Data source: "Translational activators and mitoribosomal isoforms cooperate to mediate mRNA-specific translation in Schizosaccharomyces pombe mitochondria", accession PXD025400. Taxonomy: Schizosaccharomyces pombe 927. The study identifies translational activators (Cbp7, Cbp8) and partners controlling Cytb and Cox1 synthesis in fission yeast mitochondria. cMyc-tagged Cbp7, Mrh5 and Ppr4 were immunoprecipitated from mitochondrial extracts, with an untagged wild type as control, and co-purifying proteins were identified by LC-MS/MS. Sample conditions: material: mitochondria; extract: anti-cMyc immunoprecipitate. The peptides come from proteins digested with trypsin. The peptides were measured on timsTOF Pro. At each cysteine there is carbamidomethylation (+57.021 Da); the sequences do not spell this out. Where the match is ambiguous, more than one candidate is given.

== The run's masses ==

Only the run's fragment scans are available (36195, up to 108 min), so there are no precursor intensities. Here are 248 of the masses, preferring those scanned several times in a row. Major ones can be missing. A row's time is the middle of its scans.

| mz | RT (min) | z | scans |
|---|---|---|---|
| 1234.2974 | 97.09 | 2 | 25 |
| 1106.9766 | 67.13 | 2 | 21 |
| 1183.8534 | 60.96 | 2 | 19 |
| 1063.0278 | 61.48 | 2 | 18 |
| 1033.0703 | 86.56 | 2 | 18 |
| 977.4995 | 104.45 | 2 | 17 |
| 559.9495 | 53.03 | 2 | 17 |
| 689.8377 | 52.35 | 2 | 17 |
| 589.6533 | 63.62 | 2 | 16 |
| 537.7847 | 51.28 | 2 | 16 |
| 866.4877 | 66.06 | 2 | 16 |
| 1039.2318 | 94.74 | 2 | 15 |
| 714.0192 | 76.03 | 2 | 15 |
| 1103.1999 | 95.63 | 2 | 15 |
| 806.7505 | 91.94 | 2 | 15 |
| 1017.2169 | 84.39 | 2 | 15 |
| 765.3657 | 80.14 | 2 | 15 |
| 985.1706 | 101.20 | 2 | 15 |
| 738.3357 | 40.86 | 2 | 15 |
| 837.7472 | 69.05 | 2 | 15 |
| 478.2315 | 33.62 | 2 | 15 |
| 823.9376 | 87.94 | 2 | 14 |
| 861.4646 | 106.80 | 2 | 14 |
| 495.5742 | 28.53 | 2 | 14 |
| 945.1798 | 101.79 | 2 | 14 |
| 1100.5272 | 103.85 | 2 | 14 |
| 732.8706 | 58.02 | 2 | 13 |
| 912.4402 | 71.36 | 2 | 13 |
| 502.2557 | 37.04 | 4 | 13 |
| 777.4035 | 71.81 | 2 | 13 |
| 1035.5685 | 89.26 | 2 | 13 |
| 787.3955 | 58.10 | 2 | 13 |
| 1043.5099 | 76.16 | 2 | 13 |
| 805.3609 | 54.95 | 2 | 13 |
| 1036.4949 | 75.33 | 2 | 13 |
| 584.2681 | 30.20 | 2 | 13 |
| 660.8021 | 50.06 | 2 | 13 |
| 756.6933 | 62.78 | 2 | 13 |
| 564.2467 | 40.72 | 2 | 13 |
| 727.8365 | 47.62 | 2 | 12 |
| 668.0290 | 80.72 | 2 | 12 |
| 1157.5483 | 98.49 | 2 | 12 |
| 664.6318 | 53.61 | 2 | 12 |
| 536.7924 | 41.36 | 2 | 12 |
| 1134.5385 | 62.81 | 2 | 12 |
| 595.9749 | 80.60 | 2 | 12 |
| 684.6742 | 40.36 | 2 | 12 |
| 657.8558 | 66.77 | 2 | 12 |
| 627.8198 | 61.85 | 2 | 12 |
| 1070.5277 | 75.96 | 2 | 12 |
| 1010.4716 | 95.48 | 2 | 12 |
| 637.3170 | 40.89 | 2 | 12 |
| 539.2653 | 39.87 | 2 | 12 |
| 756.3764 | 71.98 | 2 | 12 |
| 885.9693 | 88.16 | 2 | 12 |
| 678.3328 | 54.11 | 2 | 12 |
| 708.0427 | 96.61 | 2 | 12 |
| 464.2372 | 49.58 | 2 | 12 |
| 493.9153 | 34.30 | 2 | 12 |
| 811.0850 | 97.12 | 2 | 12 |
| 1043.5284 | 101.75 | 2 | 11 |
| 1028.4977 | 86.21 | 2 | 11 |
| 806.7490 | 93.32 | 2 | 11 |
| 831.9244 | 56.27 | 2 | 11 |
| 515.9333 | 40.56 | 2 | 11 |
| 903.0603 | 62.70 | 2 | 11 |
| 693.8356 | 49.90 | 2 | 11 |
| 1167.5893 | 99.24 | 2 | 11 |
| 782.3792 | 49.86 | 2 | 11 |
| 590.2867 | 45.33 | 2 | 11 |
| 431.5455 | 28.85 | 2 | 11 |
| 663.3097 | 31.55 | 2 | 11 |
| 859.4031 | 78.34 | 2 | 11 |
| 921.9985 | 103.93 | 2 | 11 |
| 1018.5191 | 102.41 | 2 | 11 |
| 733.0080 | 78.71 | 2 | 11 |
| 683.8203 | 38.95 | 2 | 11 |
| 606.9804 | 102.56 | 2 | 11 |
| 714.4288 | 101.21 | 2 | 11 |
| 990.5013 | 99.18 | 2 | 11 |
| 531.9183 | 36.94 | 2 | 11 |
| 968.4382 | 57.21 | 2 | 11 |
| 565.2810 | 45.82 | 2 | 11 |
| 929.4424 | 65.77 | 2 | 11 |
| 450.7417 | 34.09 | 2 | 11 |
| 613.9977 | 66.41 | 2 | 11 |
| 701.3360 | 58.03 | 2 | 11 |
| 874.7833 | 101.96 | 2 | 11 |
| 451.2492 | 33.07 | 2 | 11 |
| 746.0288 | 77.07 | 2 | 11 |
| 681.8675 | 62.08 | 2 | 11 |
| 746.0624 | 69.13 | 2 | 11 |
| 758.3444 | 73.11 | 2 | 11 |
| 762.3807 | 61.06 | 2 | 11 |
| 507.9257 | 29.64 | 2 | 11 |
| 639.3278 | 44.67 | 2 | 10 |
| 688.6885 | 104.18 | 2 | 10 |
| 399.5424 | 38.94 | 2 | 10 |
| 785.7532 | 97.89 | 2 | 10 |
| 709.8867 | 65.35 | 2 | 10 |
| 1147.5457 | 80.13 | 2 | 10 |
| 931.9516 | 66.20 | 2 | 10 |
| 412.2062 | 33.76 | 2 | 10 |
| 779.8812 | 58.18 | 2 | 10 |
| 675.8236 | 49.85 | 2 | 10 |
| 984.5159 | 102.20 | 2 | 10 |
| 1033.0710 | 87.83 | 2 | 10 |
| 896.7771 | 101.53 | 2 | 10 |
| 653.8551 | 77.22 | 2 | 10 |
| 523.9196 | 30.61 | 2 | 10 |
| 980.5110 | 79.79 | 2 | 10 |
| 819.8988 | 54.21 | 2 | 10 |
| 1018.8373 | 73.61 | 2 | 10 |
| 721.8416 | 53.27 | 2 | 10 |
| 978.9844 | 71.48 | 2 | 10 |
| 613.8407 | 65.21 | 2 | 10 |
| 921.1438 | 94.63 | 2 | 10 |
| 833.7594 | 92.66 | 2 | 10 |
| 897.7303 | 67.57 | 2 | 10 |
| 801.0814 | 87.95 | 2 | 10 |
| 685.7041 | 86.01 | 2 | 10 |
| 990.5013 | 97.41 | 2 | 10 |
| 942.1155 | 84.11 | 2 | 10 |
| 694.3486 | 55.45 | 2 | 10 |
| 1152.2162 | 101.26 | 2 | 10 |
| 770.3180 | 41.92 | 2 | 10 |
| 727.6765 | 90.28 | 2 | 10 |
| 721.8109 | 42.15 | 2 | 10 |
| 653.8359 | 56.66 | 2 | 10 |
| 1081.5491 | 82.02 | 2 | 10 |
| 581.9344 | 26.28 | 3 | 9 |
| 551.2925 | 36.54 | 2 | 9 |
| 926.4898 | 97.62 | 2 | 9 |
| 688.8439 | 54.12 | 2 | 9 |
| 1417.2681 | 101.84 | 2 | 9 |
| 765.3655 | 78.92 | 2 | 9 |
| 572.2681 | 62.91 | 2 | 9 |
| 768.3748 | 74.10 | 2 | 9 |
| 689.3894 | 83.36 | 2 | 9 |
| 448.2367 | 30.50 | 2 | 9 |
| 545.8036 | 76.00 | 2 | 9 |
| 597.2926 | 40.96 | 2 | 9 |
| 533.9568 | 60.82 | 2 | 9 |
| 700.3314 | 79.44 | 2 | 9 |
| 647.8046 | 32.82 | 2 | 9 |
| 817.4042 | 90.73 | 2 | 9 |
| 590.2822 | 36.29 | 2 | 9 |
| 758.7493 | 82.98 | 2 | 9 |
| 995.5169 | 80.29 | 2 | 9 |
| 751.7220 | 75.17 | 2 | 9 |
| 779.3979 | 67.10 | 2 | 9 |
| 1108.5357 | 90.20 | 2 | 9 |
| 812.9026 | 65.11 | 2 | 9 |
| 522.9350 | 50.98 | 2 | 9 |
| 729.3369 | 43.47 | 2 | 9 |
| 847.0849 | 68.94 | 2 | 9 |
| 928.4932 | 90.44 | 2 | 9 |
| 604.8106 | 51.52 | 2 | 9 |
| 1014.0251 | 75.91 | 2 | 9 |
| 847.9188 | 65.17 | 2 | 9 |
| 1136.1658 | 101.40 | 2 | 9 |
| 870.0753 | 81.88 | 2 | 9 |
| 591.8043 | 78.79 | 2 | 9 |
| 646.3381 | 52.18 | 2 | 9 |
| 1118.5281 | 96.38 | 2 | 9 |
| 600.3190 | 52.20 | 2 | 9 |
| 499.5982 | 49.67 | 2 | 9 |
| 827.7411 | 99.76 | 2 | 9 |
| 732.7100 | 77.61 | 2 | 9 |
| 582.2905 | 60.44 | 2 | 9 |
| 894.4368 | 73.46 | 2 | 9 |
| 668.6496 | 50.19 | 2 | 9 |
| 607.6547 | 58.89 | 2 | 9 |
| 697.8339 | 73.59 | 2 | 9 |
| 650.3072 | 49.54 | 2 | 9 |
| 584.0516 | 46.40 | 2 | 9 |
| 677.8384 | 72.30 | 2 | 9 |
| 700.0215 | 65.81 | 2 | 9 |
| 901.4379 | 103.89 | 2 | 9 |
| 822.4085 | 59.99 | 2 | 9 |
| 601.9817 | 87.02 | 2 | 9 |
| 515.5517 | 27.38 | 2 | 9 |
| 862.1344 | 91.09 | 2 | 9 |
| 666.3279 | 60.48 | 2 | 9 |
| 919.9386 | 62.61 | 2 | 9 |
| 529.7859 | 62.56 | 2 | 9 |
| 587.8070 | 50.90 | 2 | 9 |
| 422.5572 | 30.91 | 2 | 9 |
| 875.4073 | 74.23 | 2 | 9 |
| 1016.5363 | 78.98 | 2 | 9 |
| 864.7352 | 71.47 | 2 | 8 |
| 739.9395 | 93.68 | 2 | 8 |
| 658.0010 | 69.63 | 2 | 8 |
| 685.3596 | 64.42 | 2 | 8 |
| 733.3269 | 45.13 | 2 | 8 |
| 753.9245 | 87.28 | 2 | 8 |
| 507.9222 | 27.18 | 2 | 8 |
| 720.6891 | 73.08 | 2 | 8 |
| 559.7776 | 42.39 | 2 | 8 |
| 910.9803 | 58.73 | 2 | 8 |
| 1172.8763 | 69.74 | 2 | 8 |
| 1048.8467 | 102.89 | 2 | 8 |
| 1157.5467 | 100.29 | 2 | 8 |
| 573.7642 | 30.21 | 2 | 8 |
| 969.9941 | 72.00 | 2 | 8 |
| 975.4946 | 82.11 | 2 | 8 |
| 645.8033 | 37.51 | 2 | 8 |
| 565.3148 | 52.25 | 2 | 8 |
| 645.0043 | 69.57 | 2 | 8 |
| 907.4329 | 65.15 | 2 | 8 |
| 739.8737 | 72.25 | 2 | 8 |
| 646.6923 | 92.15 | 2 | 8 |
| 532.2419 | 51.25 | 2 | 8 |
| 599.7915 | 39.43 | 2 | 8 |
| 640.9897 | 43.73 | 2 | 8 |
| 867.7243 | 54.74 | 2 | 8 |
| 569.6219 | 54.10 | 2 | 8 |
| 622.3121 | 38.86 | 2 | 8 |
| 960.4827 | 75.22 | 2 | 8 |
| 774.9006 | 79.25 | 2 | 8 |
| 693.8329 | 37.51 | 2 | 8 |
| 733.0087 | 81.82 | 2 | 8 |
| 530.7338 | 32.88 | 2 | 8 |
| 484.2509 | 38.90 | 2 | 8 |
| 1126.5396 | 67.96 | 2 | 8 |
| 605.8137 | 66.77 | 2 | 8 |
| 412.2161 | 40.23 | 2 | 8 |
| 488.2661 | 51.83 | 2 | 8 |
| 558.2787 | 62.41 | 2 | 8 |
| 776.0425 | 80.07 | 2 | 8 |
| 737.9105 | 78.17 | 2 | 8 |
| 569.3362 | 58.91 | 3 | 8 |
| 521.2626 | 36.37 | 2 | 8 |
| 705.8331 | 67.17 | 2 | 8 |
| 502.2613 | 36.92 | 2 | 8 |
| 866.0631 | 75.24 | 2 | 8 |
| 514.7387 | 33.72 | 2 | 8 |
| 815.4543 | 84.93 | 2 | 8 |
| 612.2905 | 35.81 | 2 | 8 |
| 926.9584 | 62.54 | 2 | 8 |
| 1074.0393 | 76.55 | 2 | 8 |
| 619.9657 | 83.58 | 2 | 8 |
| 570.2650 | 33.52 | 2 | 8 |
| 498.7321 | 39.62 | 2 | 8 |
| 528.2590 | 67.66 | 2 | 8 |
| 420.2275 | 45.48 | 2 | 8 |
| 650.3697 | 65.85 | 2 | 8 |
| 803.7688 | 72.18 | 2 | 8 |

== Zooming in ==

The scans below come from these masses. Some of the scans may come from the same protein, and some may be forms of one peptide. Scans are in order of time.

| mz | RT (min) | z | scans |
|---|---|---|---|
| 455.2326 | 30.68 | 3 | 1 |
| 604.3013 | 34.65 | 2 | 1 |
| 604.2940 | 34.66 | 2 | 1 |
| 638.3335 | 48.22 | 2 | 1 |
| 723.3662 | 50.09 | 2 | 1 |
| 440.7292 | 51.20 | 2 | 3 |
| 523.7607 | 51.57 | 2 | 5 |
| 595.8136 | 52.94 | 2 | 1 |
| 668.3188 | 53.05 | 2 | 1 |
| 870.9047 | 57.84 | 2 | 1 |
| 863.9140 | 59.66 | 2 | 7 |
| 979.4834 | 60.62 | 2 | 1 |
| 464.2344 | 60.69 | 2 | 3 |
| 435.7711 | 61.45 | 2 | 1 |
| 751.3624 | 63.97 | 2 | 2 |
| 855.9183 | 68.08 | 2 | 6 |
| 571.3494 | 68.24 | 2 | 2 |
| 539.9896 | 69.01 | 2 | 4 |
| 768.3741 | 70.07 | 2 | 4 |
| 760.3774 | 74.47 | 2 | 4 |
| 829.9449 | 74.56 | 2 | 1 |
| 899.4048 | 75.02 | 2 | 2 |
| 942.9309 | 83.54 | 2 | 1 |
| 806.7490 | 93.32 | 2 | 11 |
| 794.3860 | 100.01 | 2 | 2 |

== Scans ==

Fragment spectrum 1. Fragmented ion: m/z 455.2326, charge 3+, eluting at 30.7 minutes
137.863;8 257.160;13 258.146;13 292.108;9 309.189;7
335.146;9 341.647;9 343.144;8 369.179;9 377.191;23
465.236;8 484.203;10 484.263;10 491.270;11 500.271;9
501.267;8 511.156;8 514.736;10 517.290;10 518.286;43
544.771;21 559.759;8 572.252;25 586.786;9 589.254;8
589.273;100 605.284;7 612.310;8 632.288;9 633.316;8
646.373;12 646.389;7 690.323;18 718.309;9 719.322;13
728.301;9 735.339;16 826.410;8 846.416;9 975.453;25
Assigned peaks:
- y4, 518.286
- y5, 646.373
- b3, 377.191
- b5, 589.273
- b6, 718.309
- b7, 846.416
- b8, 975.453
- b9++, 544.771
- y2-H2O, 258.146
- y4-H2O, 500.271
- b5-NH3, 572.252
- a6, 690.323
Peptide call: RYGPDEKELEK
Match probability: 99%
Other contenders: none
From: Mitochondrial import inner membrane translocase subunit tim50 (tim50, O13636)

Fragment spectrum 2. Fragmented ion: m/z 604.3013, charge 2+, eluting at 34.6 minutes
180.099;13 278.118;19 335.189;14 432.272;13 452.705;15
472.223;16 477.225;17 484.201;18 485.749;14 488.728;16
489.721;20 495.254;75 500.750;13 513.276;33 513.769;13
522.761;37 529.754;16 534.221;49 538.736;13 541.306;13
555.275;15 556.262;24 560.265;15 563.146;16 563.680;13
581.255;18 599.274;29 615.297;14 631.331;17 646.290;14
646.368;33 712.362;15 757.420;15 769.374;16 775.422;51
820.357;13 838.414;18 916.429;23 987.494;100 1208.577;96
Assigned peaks:
- y5, 646.368
- y6, 775.422
- y8, 987.494
- y9++, 522.761
- y6-H2O, 757.420
- y8-NH3++, 485.749
Peptide call: YGPDEKELEK
Match probability: 90%
Other contenders: none
From: Mitochondrial import inner membrane translocase subunit tim50 (tim50, O13636)

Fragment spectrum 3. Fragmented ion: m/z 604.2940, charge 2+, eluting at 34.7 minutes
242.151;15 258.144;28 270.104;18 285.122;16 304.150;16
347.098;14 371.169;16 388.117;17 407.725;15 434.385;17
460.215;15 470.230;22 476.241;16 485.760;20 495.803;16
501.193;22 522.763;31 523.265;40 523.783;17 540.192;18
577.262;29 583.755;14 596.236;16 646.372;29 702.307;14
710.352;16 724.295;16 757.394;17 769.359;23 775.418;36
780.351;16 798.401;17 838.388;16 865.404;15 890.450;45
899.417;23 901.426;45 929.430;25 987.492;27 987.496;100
The same precursor as scan 2 and at about the same time. Recurring here: scan 2's y5, y6, y8 and y9++.
Assigned peaks:
- y5, 646.372
- y6, 775.418
- y7, 890.450
- y8, 987.496
- y9++, 522.763
- y2-H2O, 258.144
- y9++ M+1, 523.265
Peptide call: YGPDEKELEK
Match probability: 99%
Other contenders: none
From: Mitochondrial import inner membrane translocase subunit tim50 (tim50, O13636)

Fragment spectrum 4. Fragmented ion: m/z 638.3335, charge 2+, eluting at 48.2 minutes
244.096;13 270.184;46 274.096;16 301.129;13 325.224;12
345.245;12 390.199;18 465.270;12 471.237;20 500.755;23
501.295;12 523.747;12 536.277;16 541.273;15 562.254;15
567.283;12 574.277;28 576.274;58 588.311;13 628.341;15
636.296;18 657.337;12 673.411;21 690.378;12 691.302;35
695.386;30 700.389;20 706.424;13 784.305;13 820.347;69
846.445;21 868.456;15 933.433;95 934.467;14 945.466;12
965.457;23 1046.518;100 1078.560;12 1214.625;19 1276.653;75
Assigned peaks:
- y3, 390.199
- y4, 576.274
- y5, 691.302
- y6, 820.347
- y7, 933.433
- y8, 1046.518
- b6, 700.389
- b8++, 500.755
- b3-H2O, 325.224
- b7-H2O, 868.456
- int WN, 301.129
Peptide call: TKLIEDWNEK
Match probability: 99%
Other contenders: none
From: Mitochondrial import inner membrane translocase subunit tim50 (tim50, O13636)

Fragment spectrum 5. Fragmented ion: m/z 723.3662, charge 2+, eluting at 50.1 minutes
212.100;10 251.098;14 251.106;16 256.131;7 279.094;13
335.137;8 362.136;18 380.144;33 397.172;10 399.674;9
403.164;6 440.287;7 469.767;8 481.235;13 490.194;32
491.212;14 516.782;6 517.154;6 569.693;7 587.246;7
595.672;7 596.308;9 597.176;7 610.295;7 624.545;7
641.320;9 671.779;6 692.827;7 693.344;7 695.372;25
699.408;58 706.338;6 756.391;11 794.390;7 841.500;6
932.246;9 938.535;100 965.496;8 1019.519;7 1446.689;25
Assigned peaks:
- y4, 440.287
- y7, 699.408
- y10, 938.535
- y10++, 469.767
- b2, 279.094
- b3, 380.144
- b3-H2O, 362.136
- b4-H2O, 490.194
- b5-H2O, 587.246
- a2, 251.106
Peptide call: DYTQPAASATPVPK
Match probability: 90%
Other contenders: none
From: Cell polarity protein mod5 (mod5, O59740)

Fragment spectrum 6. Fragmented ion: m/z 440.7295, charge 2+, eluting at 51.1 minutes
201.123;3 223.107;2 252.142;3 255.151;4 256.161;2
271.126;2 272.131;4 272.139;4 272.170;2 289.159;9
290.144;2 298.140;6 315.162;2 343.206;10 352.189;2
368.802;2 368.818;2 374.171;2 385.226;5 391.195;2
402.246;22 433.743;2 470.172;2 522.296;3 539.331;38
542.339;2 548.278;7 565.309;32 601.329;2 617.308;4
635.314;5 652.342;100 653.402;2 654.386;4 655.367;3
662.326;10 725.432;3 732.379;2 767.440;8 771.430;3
Assigned peaks:
- y2, 289.159
- y3, 402.246
- y4, 565.309
- y5, 652.342
- y2-NH3, 272.139
- y3-NH3, 385.226
- y4-NH3, 548.278
- y5-NH3, 635.314
- b3-H2O, 298.140
- a2, 201.123
- int YLN, 391.195
Peptide call: DLSYLNR
Match probability: 99%
Other contenders: none
From: Mitochondrial import inner membrane translocase subunit tim50 (tim50, O13636)

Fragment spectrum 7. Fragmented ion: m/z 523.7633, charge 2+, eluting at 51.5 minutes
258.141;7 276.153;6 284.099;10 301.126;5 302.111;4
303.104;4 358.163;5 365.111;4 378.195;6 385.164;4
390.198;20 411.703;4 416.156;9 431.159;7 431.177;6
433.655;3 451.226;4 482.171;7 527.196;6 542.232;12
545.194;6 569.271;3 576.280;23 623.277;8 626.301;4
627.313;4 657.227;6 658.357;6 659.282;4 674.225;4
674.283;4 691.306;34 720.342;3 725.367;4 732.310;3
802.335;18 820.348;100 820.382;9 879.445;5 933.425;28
Relative to scan 4, the neutral mass is about 229.14 Da lighter. Recurring here: scan 4's y3, y4, y5, y6 and y7.
Assigned peaks:
- y2, 276.153
- y3, 390.198
- y4, 576.280
- y5, 691.306
- y6, 820.348
- y7, 933.425
- y2-H2O, 258.141
- y5-NH3, 674.283
- y6-H2O, 802.335
- int DW, 302.111
- int IED, 358.163
- int DWN, 416.156
- int EDW, 431.159
Peptide call: LIEDWNEK
Match probability: 99%
Other contenders: none
From: Mitochondrial import inner membrane translocase subunit tim50 (tim50, O13636)

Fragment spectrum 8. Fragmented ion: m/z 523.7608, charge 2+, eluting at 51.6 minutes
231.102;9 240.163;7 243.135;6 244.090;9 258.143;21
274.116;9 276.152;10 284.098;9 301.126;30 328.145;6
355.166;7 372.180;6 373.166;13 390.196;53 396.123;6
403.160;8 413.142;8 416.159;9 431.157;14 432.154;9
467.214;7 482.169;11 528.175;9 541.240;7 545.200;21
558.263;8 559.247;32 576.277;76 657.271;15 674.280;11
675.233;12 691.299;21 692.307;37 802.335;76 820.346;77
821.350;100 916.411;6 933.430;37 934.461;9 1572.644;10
The same precursor as scan 7 and at about the same time. Recurring here: that scan's y2, y3, y4, y5, y6 and y7.
Assigned peaks:
- y2, 276.152
- y3, 390.196
- y4, 576.277
- y5, 691.299
- y6, 820.346
- y7, 933.430
- y7++, 467.214
- y2-H2O, 258.143
- y3-H2O, 372.180
- y3-NH3, 373.166
- y4-H2O, 558.263
- y4-NH3, 559.247
- y5-NH3, 674.280
- y6-H2O, 802.335
- y7-NH3, 916.411
- int IE, 243.135
- int NE, 244.090
- int WN, 301.126
- int EDW-H2O, 413.142
- int EDW, 431.157
- int EDWN, 545.200
Peptide call: LIEDWNEK
Match probability: 99%
Other contenders: none
From: Mitochondrial import inner membrane translocase subunit tim50 (tim50, O13636)

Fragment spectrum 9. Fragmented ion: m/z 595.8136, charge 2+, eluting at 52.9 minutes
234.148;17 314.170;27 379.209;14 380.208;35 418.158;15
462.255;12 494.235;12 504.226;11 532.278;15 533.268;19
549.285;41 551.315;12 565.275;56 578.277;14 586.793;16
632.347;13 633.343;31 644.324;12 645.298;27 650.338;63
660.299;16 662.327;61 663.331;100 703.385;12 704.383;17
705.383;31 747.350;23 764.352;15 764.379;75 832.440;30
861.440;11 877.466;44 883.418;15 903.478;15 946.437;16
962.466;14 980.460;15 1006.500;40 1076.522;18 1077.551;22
Assigned peaks:
- y2, 234.148
- y4, 462.255
- y5, 549.285
- y6, 650.338
- y7, 764.379
- y8, 877.466
- y9, 1006.500
- y10, 1077.551
- b3, 314.170
- y7-NH3, 747.350
- int NTSD, 418.158
Peptide call: LAELNTSDISK
Match probability: 99%
Other contenders: none
From: Small ribosomal subunit protein mS47 (snr1, O74802)

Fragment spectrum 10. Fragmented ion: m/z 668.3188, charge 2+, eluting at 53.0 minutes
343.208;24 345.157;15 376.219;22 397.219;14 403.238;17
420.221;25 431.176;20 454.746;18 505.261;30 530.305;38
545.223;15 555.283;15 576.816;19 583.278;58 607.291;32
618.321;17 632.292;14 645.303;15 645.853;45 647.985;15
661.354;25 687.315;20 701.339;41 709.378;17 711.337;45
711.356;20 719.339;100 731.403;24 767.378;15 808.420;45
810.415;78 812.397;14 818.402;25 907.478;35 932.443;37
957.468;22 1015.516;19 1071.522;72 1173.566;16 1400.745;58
Assigned peaks:
- y4, 420.221
- y5, 583.278
- y6, 711.337
- y7, 810.415
- y8, 957.468
- y10, 1071.522
- b6-H2O, 607.291
Peptide call: YTGGFVQYTGSR
Match probability: 99%
Other contenders: none
From: Probable phospholipase C20G8.02, mitochondrial (SPAC20G8.02, P87109)

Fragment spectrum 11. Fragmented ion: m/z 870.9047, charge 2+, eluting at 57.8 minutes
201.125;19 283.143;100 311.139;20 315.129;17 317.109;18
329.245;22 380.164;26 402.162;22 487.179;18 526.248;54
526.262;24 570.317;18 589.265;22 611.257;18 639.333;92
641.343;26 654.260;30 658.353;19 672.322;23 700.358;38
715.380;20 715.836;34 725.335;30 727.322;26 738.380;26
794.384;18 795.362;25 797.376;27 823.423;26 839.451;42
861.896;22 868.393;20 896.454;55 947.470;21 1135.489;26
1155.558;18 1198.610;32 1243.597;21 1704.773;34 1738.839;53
Assigned peaks:
- y4, 526.248
- y5, 639.333
- y7, 839.451
- y10, 1155.558
- y12++, 672.322
- y13++, 715.836
- y14++, 797.376
- b2, 311.139
- b3-H2O, 380.164
- a2, 283.143
- prec-H2O++, 861.896
- int SND, 317.109
Peptide call: FYSTSSNDTVLYESK
Match probability: 99%
Other contenders: none
From: Small ribosomal subunit protein mS47 (snr1, O74802)

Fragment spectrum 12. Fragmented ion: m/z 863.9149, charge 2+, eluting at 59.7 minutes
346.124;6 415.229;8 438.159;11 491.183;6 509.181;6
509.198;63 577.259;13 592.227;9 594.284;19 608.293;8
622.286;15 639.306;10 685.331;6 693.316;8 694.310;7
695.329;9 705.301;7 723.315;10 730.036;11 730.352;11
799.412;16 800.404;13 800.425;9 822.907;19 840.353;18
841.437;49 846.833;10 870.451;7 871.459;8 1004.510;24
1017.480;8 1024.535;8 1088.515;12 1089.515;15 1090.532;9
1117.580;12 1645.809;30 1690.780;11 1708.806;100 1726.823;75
Assigned peaks:
- y4, 415.229
- y7, 799.412
- y8, 870.451
- y9, 1017.480
- y10, 1088.515
- b6, 639.306
- y6-NH3, 685.331
- b4-NH3, 438.159
- b5-NH3, 509.198
- b6-NH3, 622.286
- b7-NH3, 693.316
- b8-NH3, 840.353
- prec, 1726.823
- y8 M+1, 871.459
- y10 M+1, 1089.515
Peptide call: QPDNAIAM(ox)APWTGNPK
Match probability: 90%
Other contenders: none
From: Mitochondrial import inner membrane translocase subunit tim50 (tim50, O13636)
Likely also present: TEDTYLYPANSPEVK, charge 2, m/z 863.91; its peaks: b3 346.124, b6 723.315, y8 841.437, y9 1004.510, y10 1117.580

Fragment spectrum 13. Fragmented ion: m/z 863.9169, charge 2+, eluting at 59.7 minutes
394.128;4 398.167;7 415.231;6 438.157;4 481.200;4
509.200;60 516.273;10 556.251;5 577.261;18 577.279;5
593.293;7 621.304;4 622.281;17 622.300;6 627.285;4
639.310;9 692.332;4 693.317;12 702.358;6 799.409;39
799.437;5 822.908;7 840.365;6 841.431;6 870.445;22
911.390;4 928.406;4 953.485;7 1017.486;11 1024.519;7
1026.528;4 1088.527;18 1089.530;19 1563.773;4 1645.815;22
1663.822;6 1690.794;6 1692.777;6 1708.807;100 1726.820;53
The same precursor as scan 12 and at about the same time. Shared peaks include that scan's b6, y4, y7, y8, y9 and y10.
Assigned peaks:
- y4, 415.231
- y5, 516.273
- y6, 702.358
- y7, 799.409
- y8, 870.445
- y9, 1017.486
- y10, 1088.527
- b6, 639.310
- b9, 928.406
- y9-CH4SO, 953.485
- y10-CH4SO, 1024.519
- b4-NH3, 438.157
- b5-NH3, 509.200
- b6-H2O, 621.304
- b6-NH3, 622.281
- b7-H2O, 692.332
- b7-NH3, 693.317
- b8-NH3, 840.365
- b9-NH3, 911.390
- prec, 1726.820
- int PDNA, 398.167
- int PWTGN, 556.251
- y10 M+1, 1089.530
Peptide call: QPDNAIAM(ox)APWTGNPK
Match probability: 90%
Other contenders: none
From: Mitochondrial import inner membrane translocase subunit tim50 (tim50, O13636)

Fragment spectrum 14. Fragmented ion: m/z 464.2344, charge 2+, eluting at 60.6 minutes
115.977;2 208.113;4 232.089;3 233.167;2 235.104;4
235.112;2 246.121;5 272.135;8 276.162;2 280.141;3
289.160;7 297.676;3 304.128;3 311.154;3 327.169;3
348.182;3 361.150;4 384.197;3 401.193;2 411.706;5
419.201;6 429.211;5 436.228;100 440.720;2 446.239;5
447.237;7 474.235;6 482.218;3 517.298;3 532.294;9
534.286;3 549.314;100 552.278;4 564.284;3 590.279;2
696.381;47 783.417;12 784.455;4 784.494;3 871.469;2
Assigned peaks:
- y3, 289.160
- y4, 436.228
- y5, 549.314
- y6, 696.381
- y7, 783.417
- b3, 232.089
- y3-NH3, 272.135
- y4-NH3, 419.201
- y5-NH3, 532.294
- b4-H2O, 361.150
- b5-H2O, 474.235
- int SF, 235.104
Peptide call: GSSFLFGGR
Match probability: 99%
Other contenders: none
From: Mitochondrial import inner membrane translocase subunit tim50 (tim50, O13636)

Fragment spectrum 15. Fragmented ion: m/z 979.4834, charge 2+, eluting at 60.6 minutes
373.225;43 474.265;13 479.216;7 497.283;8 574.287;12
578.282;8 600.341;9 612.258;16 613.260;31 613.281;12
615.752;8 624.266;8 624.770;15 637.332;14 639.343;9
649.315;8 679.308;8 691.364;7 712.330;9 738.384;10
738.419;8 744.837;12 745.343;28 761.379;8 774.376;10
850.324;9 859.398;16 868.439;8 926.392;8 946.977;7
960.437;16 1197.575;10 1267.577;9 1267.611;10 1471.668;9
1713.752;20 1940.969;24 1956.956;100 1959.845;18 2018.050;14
Assigned peaks:
- y3, 373.225
- y4, 474.265
- y5, 637.332
- y6, 738.384
- y11, 1267.577
- b6, 691.364
- b5-H2O, 574.287
Peptide call: IYVDTVADQSQTYTPTR
Match probability: 90%
Other contenders: none
From: Uncharacterized protein C1805.10 (SPAC1805.10, Q9UTG5)

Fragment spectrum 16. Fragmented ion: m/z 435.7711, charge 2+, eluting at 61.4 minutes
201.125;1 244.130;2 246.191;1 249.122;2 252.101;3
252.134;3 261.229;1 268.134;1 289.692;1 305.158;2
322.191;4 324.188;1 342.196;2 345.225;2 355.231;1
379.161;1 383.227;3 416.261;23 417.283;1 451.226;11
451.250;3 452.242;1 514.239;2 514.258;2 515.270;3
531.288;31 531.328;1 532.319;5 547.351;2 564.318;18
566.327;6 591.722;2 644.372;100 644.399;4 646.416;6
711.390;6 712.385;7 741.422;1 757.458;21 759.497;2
Assigned peaks:
- y3, 416.261
- y4, 531.288
- y5, 644.372
- y6, 757.458
- y4-NH3, 514.258
Peptide call: LIIDIQR
Match probability: 98%
Other contenders: none
From: Mitochondrial import inner membrane translocase subunit tim50 (tim50, O13636)

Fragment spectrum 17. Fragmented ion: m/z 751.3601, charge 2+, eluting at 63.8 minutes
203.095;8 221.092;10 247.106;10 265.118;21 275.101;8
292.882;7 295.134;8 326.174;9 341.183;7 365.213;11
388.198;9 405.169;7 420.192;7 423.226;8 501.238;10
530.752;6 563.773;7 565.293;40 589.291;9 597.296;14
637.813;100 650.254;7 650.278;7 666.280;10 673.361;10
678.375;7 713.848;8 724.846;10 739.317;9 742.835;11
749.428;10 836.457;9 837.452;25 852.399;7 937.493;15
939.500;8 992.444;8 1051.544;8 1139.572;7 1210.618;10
Assigned peaks:
- y3, 365.213
- y5, 565.293
- y6, 678.375
- y7, 749.428
- y8, 836.457
- y9, 937.493
- y10, 1051.544
- b6, 666.280
- b2-H2O, 275.101
- a2, 265.118
- prec-NH3++, 742.835
Peptide call: EYASNTSALAEFAK
Match probability: 99%
Other contenders: none
From: Small ribosomal subunit protein mS47 (snr1, O74802)

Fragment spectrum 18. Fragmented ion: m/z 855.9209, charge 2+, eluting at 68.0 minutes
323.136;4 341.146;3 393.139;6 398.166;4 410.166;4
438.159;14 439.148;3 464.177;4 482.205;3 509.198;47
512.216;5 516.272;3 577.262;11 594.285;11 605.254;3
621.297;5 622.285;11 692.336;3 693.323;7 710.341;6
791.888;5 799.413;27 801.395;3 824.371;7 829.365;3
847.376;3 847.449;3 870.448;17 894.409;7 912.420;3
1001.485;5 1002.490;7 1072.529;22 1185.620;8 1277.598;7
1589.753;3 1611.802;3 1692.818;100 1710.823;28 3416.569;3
Against scan 12, the neutral mass is about 15.99 Da lighter. The peaks in common include scan 12's y7 and y8. Shifted by that mass: that scan's y9 to 1001.485, y10 to 1072.529.
Assigned peaks:
- y5, 516.272
- y7, 799.413
- y8, 870.448
- y9, 1001.485
- y10, 1072.529
- y11, 1185.620
- y15++, 791.888
- b3, 341.146
- b7, 710.341
- b9, 912.420
- b3-H2O, 323.136
- b4-NH3, 438.159
- b5-NH3, 509.198
- b6-H2O, 621.297
- b6-NH3, 622.285
- b7-H2O, 692.336
- b7-NH3, 693.323
- b8-NH3, 824.371
- b9-H2O, 894.409
- prec, 1710.823
- int PDNA, 398.166
Peptide call: QPDNAIAMAPWTGNPK
Match probability: 99%
Other contenders: none
From: Mitochondrial import inner membrane translocase subunit tim50 (tim50, O13636)

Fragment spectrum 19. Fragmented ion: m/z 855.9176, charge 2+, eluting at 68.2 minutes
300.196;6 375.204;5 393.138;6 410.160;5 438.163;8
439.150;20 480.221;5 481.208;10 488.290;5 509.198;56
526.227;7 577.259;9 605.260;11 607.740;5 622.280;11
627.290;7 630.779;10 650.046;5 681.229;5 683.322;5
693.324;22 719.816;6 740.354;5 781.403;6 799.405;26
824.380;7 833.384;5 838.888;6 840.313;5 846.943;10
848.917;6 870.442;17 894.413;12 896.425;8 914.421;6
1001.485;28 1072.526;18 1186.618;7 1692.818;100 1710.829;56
Same precursor as scan 18 and at about the same time. Shared peaks include scan 18's y7, y8, y9 and y10.
Assigned peaks:
- y7, 799.405
- y8, 870.442
- y9, 1001.485
- y10, 1072.526
- b5, 526.227
- y7-H2O, 781.403
- b4-NH3, 438.163
- b5-NH3, 509.198
- b6-NH3, 622.280
- b7-NH3, 693.324
- b9-H2O, 894.413
- prec, 1710.829
Peptide call: QPDNAIAMAPWTGNPK
Match probability: 90%
Other contenders: none
From: Mitochondrial import inner membrane translocase subunit tim50 (tim50, O13636)

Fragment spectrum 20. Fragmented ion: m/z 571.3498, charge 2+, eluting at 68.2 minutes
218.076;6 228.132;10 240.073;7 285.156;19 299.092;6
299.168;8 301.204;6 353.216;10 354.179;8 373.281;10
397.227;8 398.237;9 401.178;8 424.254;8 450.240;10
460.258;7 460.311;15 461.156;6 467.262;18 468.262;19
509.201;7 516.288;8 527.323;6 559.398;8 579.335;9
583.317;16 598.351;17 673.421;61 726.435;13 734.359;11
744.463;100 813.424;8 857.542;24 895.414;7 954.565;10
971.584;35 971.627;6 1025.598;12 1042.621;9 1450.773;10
Assigned peaks:
- y3, 373.281
- y4, 460.311
- y6, 673.421
- y7, 744.463
- y8, 857.542
- y9, 971.584
- y10, 1042.621
- b3, 285.156
- b4, 398.237
- b6, 583.317
- y9-NH3, 954.565
- y10-NH3, 1025.598
- int NL, 228.132
- int ANL, 299.168
Peptide call: VANLANVSILK
Match probability: 99%
Other contenders: none
From: GID complex subunit 8 (gid8, Q10446)

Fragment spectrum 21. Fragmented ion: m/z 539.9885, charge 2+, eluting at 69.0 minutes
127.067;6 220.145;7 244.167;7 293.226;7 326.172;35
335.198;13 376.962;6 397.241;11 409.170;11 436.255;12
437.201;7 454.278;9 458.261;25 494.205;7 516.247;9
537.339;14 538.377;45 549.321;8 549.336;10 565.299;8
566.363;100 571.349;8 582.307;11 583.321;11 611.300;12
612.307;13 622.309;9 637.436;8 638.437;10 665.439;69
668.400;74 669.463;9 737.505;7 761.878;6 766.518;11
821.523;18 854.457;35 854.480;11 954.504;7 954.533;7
Assigned peaks: none
Peptide call: unassigned

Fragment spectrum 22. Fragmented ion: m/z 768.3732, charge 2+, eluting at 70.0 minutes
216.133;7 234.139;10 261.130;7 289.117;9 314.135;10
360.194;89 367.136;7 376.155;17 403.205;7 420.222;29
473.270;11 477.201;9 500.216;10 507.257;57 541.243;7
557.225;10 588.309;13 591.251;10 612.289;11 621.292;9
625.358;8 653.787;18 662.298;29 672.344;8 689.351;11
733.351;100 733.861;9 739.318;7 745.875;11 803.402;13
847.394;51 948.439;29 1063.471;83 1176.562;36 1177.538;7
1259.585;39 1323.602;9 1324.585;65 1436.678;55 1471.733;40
Assigned peaks:
- y3, 420.222
- y4, 507.257
- y6, 733.351
- y7, 847.394
- y8, 948.439
- y9, 1063.471
- y10, 1176.562
- y11, 1323.602
- y11++, 662.298
- y12, 1436.678
- b3, 360.194
- b4, 473.270
- b5, 588.309
- b6, 689.351
- b7, 803.402
- y2-H2O, 216.133
- y3-NH3, 403.205
- y11-CH4SO, 1259.585
- y11-NH3++, 653.787
- b6-CH4SO, 625.358
- int PES, 314.135
- int M(ox)ID, 376.155
- int M(ox)IDT, 477.201
- int PESW, 500.216
Peptide call: VIM(ox)IDTNPESWSK
Match probability: 99%
Other contenders: none
From: Mitochondrial import inner membrane translocase subunit tim50 (tim50, O13636)

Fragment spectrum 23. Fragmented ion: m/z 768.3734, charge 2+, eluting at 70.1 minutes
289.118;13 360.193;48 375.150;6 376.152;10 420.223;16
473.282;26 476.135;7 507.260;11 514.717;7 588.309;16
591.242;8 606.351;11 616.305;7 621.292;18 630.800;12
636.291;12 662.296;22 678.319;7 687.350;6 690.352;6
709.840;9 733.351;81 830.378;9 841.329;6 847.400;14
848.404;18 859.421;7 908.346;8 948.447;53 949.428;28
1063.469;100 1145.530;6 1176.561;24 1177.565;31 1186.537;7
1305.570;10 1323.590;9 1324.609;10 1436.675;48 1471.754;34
The same precursor as scan 22 and at about the same time. Recurring here: scan 22's y6, y7, y8, y9, y10, y11, y11++ and y12.
Assigned peaks:
- y3, 420.223
- y4, 507.260
- y5, 636.291
- y6, 733.351
- y7, 847.400
- y8, 948.447
- y9, 1063.469
- y10, 1176.561
- y11, 1323.590
- y11++, 662.296
- y12, 1436.675
- b3, 360.193
- b4, 473.282
- b5, 588.309
- y7-NH3, 830.378
- y11-H2O, 1305.570
- y12-H2O++, 709.840
- int M(ox)ID, 376.152
- y10 M+1, 1177.565
Peptide call: VIM(ox)IDTNPESWSK
Match probability: 99%
Other contenders: none
From: Mitochondrial import inner membrane translocase subunit tim50 (tim50, O13636)

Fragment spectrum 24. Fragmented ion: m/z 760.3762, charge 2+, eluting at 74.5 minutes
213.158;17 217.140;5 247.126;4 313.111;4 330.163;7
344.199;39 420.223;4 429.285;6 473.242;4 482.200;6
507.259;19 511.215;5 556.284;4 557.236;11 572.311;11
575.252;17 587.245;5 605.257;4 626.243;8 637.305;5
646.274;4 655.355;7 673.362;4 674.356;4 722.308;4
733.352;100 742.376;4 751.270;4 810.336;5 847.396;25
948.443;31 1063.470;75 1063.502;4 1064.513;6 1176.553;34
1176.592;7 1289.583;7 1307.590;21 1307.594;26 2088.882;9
Compared with scan 22, this peptide measures about 15.99 Da lighter. Recurring here: scan 22's y3, y4, y6, y7, y8, y9 and y10. Moved by the same mass: scan 22's b3 to 344.199, b5 to 572.311, b6 to 673.362, y11 to 1307.594.
Assigned peaks:
- y3, 420.223
- y4, 507.259
- y6, 733.352
- y7, 847.396
- y8, 948.443
- y9, 1063.470
- y10, 1176.553
- y11, 1307.594
- b2, 213.158
- b3, 344.199
- b5, 572.311
- b6, 673.362
- y11-H2O, 1289.583
- int IMID, 473.242
- int PESWS, 587.245
Peptide call: VIMIDTNPESWSK
Match probability: 99%
Other contenders: none
From: Mitochondrial import inner membrane translocase subunit tim50 (tim50, O13636)

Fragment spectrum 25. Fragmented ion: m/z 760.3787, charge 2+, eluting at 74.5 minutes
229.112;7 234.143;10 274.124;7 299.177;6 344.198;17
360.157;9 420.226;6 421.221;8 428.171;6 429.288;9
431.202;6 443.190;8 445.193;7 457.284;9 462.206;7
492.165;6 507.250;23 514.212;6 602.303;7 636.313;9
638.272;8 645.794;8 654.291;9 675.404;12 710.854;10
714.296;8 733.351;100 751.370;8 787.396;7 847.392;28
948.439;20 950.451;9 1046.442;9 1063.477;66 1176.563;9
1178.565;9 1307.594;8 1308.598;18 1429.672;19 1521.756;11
Same precursor as scan 24 and at about the same time. Shared peaks include that scan's y3, y4, y6, y7, y8, y9, y10 and y11.
Assigned peaks:
- y2, 234.143
- y3, 420.226
- y4, 507.250
- y6, 733.351
- y7, 847.392
- y8, 948.439
- y9, 1063.477
- y10, 1176.563
- y11, 1307.594
- y11++, 654.291
- y12++, 710.854
- b3, 344.198
- b4, 457.284
- b7, 787.396
- y9-NH3, 1046.442
- y11-NH3++, 645.794
- a4, 429.288
- prec-H2O++, 751.370
- int MID, 360.157
Peptide call: VIMIDTNPESWSK
Match probability: 99%
Other contenders: none
From: Mitochondrial import inner membrane translocase subunit tim50 (tim50, O13636)

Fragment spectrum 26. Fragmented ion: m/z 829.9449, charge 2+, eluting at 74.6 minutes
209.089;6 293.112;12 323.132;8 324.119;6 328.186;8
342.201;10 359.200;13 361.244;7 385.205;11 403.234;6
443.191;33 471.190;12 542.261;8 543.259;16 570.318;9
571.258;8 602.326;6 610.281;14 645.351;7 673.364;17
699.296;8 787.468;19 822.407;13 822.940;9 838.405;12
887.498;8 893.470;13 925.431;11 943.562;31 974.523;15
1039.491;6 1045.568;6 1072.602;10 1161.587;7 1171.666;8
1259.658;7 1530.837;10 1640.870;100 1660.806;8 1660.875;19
Assigned peaks:
- y3, 361.244
- y7, 787.468
- y9, 943.562
- y10, 1072.602
- y11, 1171.666
- y14, 1530.837
- b2-NH3, 209.089
- b3-H2O, 323.132
- b3-NH3, 324.119
- b4-NH3, 471.190
- b6-NH3, 699.296
- b10-H2O, 1039.491
Peptide call: QPDFVEGVNAQLITK
Match probability: 90%
Other contenders: none
From: Small ribosomal subunit protein mS47 (snr1, O74802)

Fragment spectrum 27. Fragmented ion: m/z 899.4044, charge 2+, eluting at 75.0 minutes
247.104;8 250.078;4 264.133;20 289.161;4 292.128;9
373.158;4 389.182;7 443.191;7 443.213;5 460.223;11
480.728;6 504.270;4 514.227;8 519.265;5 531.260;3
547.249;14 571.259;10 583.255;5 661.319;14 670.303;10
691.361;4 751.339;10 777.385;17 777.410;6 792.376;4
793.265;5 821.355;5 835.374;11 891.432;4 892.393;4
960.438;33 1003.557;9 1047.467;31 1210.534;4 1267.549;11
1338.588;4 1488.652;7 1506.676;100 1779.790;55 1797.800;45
Assigned peaks:
- y2, 289.161
- y4, 661.319
- y7, 960.438
- y7++, 480.728
- y8, 1047.467
- y9, 1210.534
- y10, 1267.549
- y11, 1338.588
- y13, 1506.676
- y14++, 835.374
- b2, 292.128
- b3, 389.182
- b4, 460.223
- b5, 531.260
- b7, 751.339
- y13-H2O, 1488.652
- b4-NH3, 443.191
- b5-NH3, 514.227
- b6-NH3, 571.259
- b8-NH3, 821.355
- a2, 264.133
- prec, 1797.800
- int PAAGYS, 547.249
Peptide call: QYPAAGYSPSDWWNR
Match probability: 99%
Other contenders: none
From: Mitochondrial import inner membrane translocase subunit tim50 (tim50, O13636)

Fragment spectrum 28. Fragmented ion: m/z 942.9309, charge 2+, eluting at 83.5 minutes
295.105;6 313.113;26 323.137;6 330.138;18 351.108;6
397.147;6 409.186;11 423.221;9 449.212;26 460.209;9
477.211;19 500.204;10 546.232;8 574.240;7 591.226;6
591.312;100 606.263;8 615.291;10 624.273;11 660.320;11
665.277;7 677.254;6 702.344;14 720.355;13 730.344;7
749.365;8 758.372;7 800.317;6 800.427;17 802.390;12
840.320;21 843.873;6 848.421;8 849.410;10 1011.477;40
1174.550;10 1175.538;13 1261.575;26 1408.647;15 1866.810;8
Assigned peaks:
- y3, 423.221
- y5, 591.312
- y6, 720.355
- y7, 848.421
- y8, 1011.477
- y9, 1174.550
- y10, 1261.575
- y11, 1408.647
- b3, 330.138
- b4, 477.211
- b5, 624.273
- y6-H2O, 702.344
- b3-NH3, 313.113
- b5-H2O, 606.263
- a4, 449.212
- int NFF, 409.186
Peptide call: TNNFFSYYQEPAFEK
Match probability: 99%
Other contenders: none
From: Mitochondrial import inner membrane translocase subunit tim50 (tim50, O13636)

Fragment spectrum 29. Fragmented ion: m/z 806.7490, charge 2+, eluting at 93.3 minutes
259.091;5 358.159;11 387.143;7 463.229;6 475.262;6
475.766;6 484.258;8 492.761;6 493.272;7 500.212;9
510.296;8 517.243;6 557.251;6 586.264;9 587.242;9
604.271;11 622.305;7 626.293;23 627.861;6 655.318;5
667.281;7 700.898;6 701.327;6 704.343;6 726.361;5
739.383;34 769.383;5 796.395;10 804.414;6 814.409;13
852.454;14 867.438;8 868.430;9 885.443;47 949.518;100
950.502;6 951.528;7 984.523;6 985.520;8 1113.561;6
Assigned peaks: none
Peptide call: unknown
A peptide near this m/z would explain some peaks: QPQYSPLAVEEQVPLIYCGVK, charge 3, m/z 806.75; its peaks: b4 517.243, b5 604.271, y5 626.293, b6 701.327, y6 739.383, b7 814.409, b8 885.443, y8 949.518, b10 1113.561

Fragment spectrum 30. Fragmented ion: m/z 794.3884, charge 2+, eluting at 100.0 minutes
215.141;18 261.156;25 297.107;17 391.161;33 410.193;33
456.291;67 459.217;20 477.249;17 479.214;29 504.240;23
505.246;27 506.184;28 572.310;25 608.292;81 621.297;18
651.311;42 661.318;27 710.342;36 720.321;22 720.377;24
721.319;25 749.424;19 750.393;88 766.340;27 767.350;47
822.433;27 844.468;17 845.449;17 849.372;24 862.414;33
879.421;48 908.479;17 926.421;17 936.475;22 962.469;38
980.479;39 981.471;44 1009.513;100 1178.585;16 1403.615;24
Assigned peaks:
- y2, 297.107
- y3, 410.193
- y5, 608.292
- y7, 822.433
- b2, 261.156
- b4, 504.240
- b5, 651.311
- b6, 766.340
- b7, 879.421
- b8, 980.479
- b10, 1178.585
- b8-H2O, 962.469
- int DQF, 391.161
- int DQFD, 506.184
Peptide call: FIDQFDLTPTLYD
Match probability: 99%
Other contenders: none
From: Uncharacterized protein C1805.10 (SPAC1805.10, Q9UTG5)

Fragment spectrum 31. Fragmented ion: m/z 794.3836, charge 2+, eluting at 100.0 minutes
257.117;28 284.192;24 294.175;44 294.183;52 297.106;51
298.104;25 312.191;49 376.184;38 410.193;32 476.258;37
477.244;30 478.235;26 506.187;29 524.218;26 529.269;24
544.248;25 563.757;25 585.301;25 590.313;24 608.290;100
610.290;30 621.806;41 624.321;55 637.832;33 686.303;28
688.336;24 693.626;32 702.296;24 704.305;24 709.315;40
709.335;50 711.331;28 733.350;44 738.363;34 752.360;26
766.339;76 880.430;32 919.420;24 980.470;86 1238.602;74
The same precursor as scan 30 and at about the same time. The peaks in common include scan 30's b6, b8, y2, y3 and y5.
Assigned peaks:
- y2, 297.106
- y3, 410.193
- y5, 608.290
- y6, 709.335
- b3, 376.184
- b6, 766.339
- b8, 980.470
- int LTP, 312.191
- int DQFD, 506.187
Peptide call: FIDQFDLTPTLYD
Match probability: 99%
Other contenders: none
From: Uncharacterized protein C1805.10 (SPAC1805.10, Q9UTG5)

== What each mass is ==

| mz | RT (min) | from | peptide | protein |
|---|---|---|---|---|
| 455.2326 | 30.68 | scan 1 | RYGPDEKELEK | tim50 |
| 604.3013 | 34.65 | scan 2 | YGPDEKELEK | tim50 |
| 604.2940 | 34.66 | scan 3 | YGPDEKELEK | tim50 |
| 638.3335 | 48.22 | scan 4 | TKLIEDWNEK | tim50 |
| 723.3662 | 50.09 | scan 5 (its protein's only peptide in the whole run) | DYTQPAASATPVPK | mod5 (rests on one peptide) |
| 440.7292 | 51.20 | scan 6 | DLSYLNR | tim50 |
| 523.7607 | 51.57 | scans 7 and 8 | LIEDWNEK | tim50 |
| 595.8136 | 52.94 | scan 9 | LAELNTSDISK | snr1 |
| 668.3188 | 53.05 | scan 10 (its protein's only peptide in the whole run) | YTGGFVQYTGSR | SPAC20G8.02 (rests on one peptide) |
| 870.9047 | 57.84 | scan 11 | FYSTSSNDTVLYESK | snr1 |
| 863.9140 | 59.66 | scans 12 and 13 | QPDNAIAM(ox)APWTGNPK | tim50 |
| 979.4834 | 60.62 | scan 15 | IYVDTVADQSQTYTPTR | SPAC1805.10 |
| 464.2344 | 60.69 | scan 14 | GSSFLFGGR | tim50 |
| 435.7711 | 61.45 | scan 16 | LIIDIQR | tim50 |
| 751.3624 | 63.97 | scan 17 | EYASNTSALAEFAK | snr1 |
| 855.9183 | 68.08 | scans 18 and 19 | QPDNAIAMAPWTGNPK | tim50 |
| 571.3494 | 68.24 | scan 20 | VANLANVSILK | gid8 |
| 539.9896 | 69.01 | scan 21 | unknown | - |
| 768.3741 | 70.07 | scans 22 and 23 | VIM(ox)IDTNPESWSK | tim50 |
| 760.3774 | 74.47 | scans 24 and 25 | VIMIDTNPESWSK | tim50 |
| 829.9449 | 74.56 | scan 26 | QPDFVEGVNAQLITK | snr1 |
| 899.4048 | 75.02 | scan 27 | QYPAAGYSPSDWWNR | tim50 |
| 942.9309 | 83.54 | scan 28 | TNNFFSYYQEPAFEK | tim50 |
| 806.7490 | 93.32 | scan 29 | unknown | - |
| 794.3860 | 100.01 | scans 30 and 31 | FIDQFDLTPTLYD | SPAC1805.10 |

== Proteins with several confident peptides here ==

- Scans 1, 2, 3, 4, 6, 7, 8, 12, 13, 14, 16, 18, 19, 22, 23, 24, 25, 27 and 28: 11 peptides of Mitochondrial import inner membrane translocase subunit tim50 (tim50, O13636). These scans cover residues 119-144, 149-163, 263-269, 274-302, 349-358, 362-370 and 379-385 of its 452 residues.
- Scans 9, 11, 17 and 26: 4 peptides of Small ribosomal subunit protein mS47 (snr1, O74802). These scans cover residues 49-63, 249-259, 304-317 and 363-377 of its 429 residues.
- Scans 15, 30 and 31: 2 peptides of Uncharacterized protein C1805.10 (SPAC1805.10, Q9UTG5). These scans cover residues 450-466 and 515-527 of its 527 residues.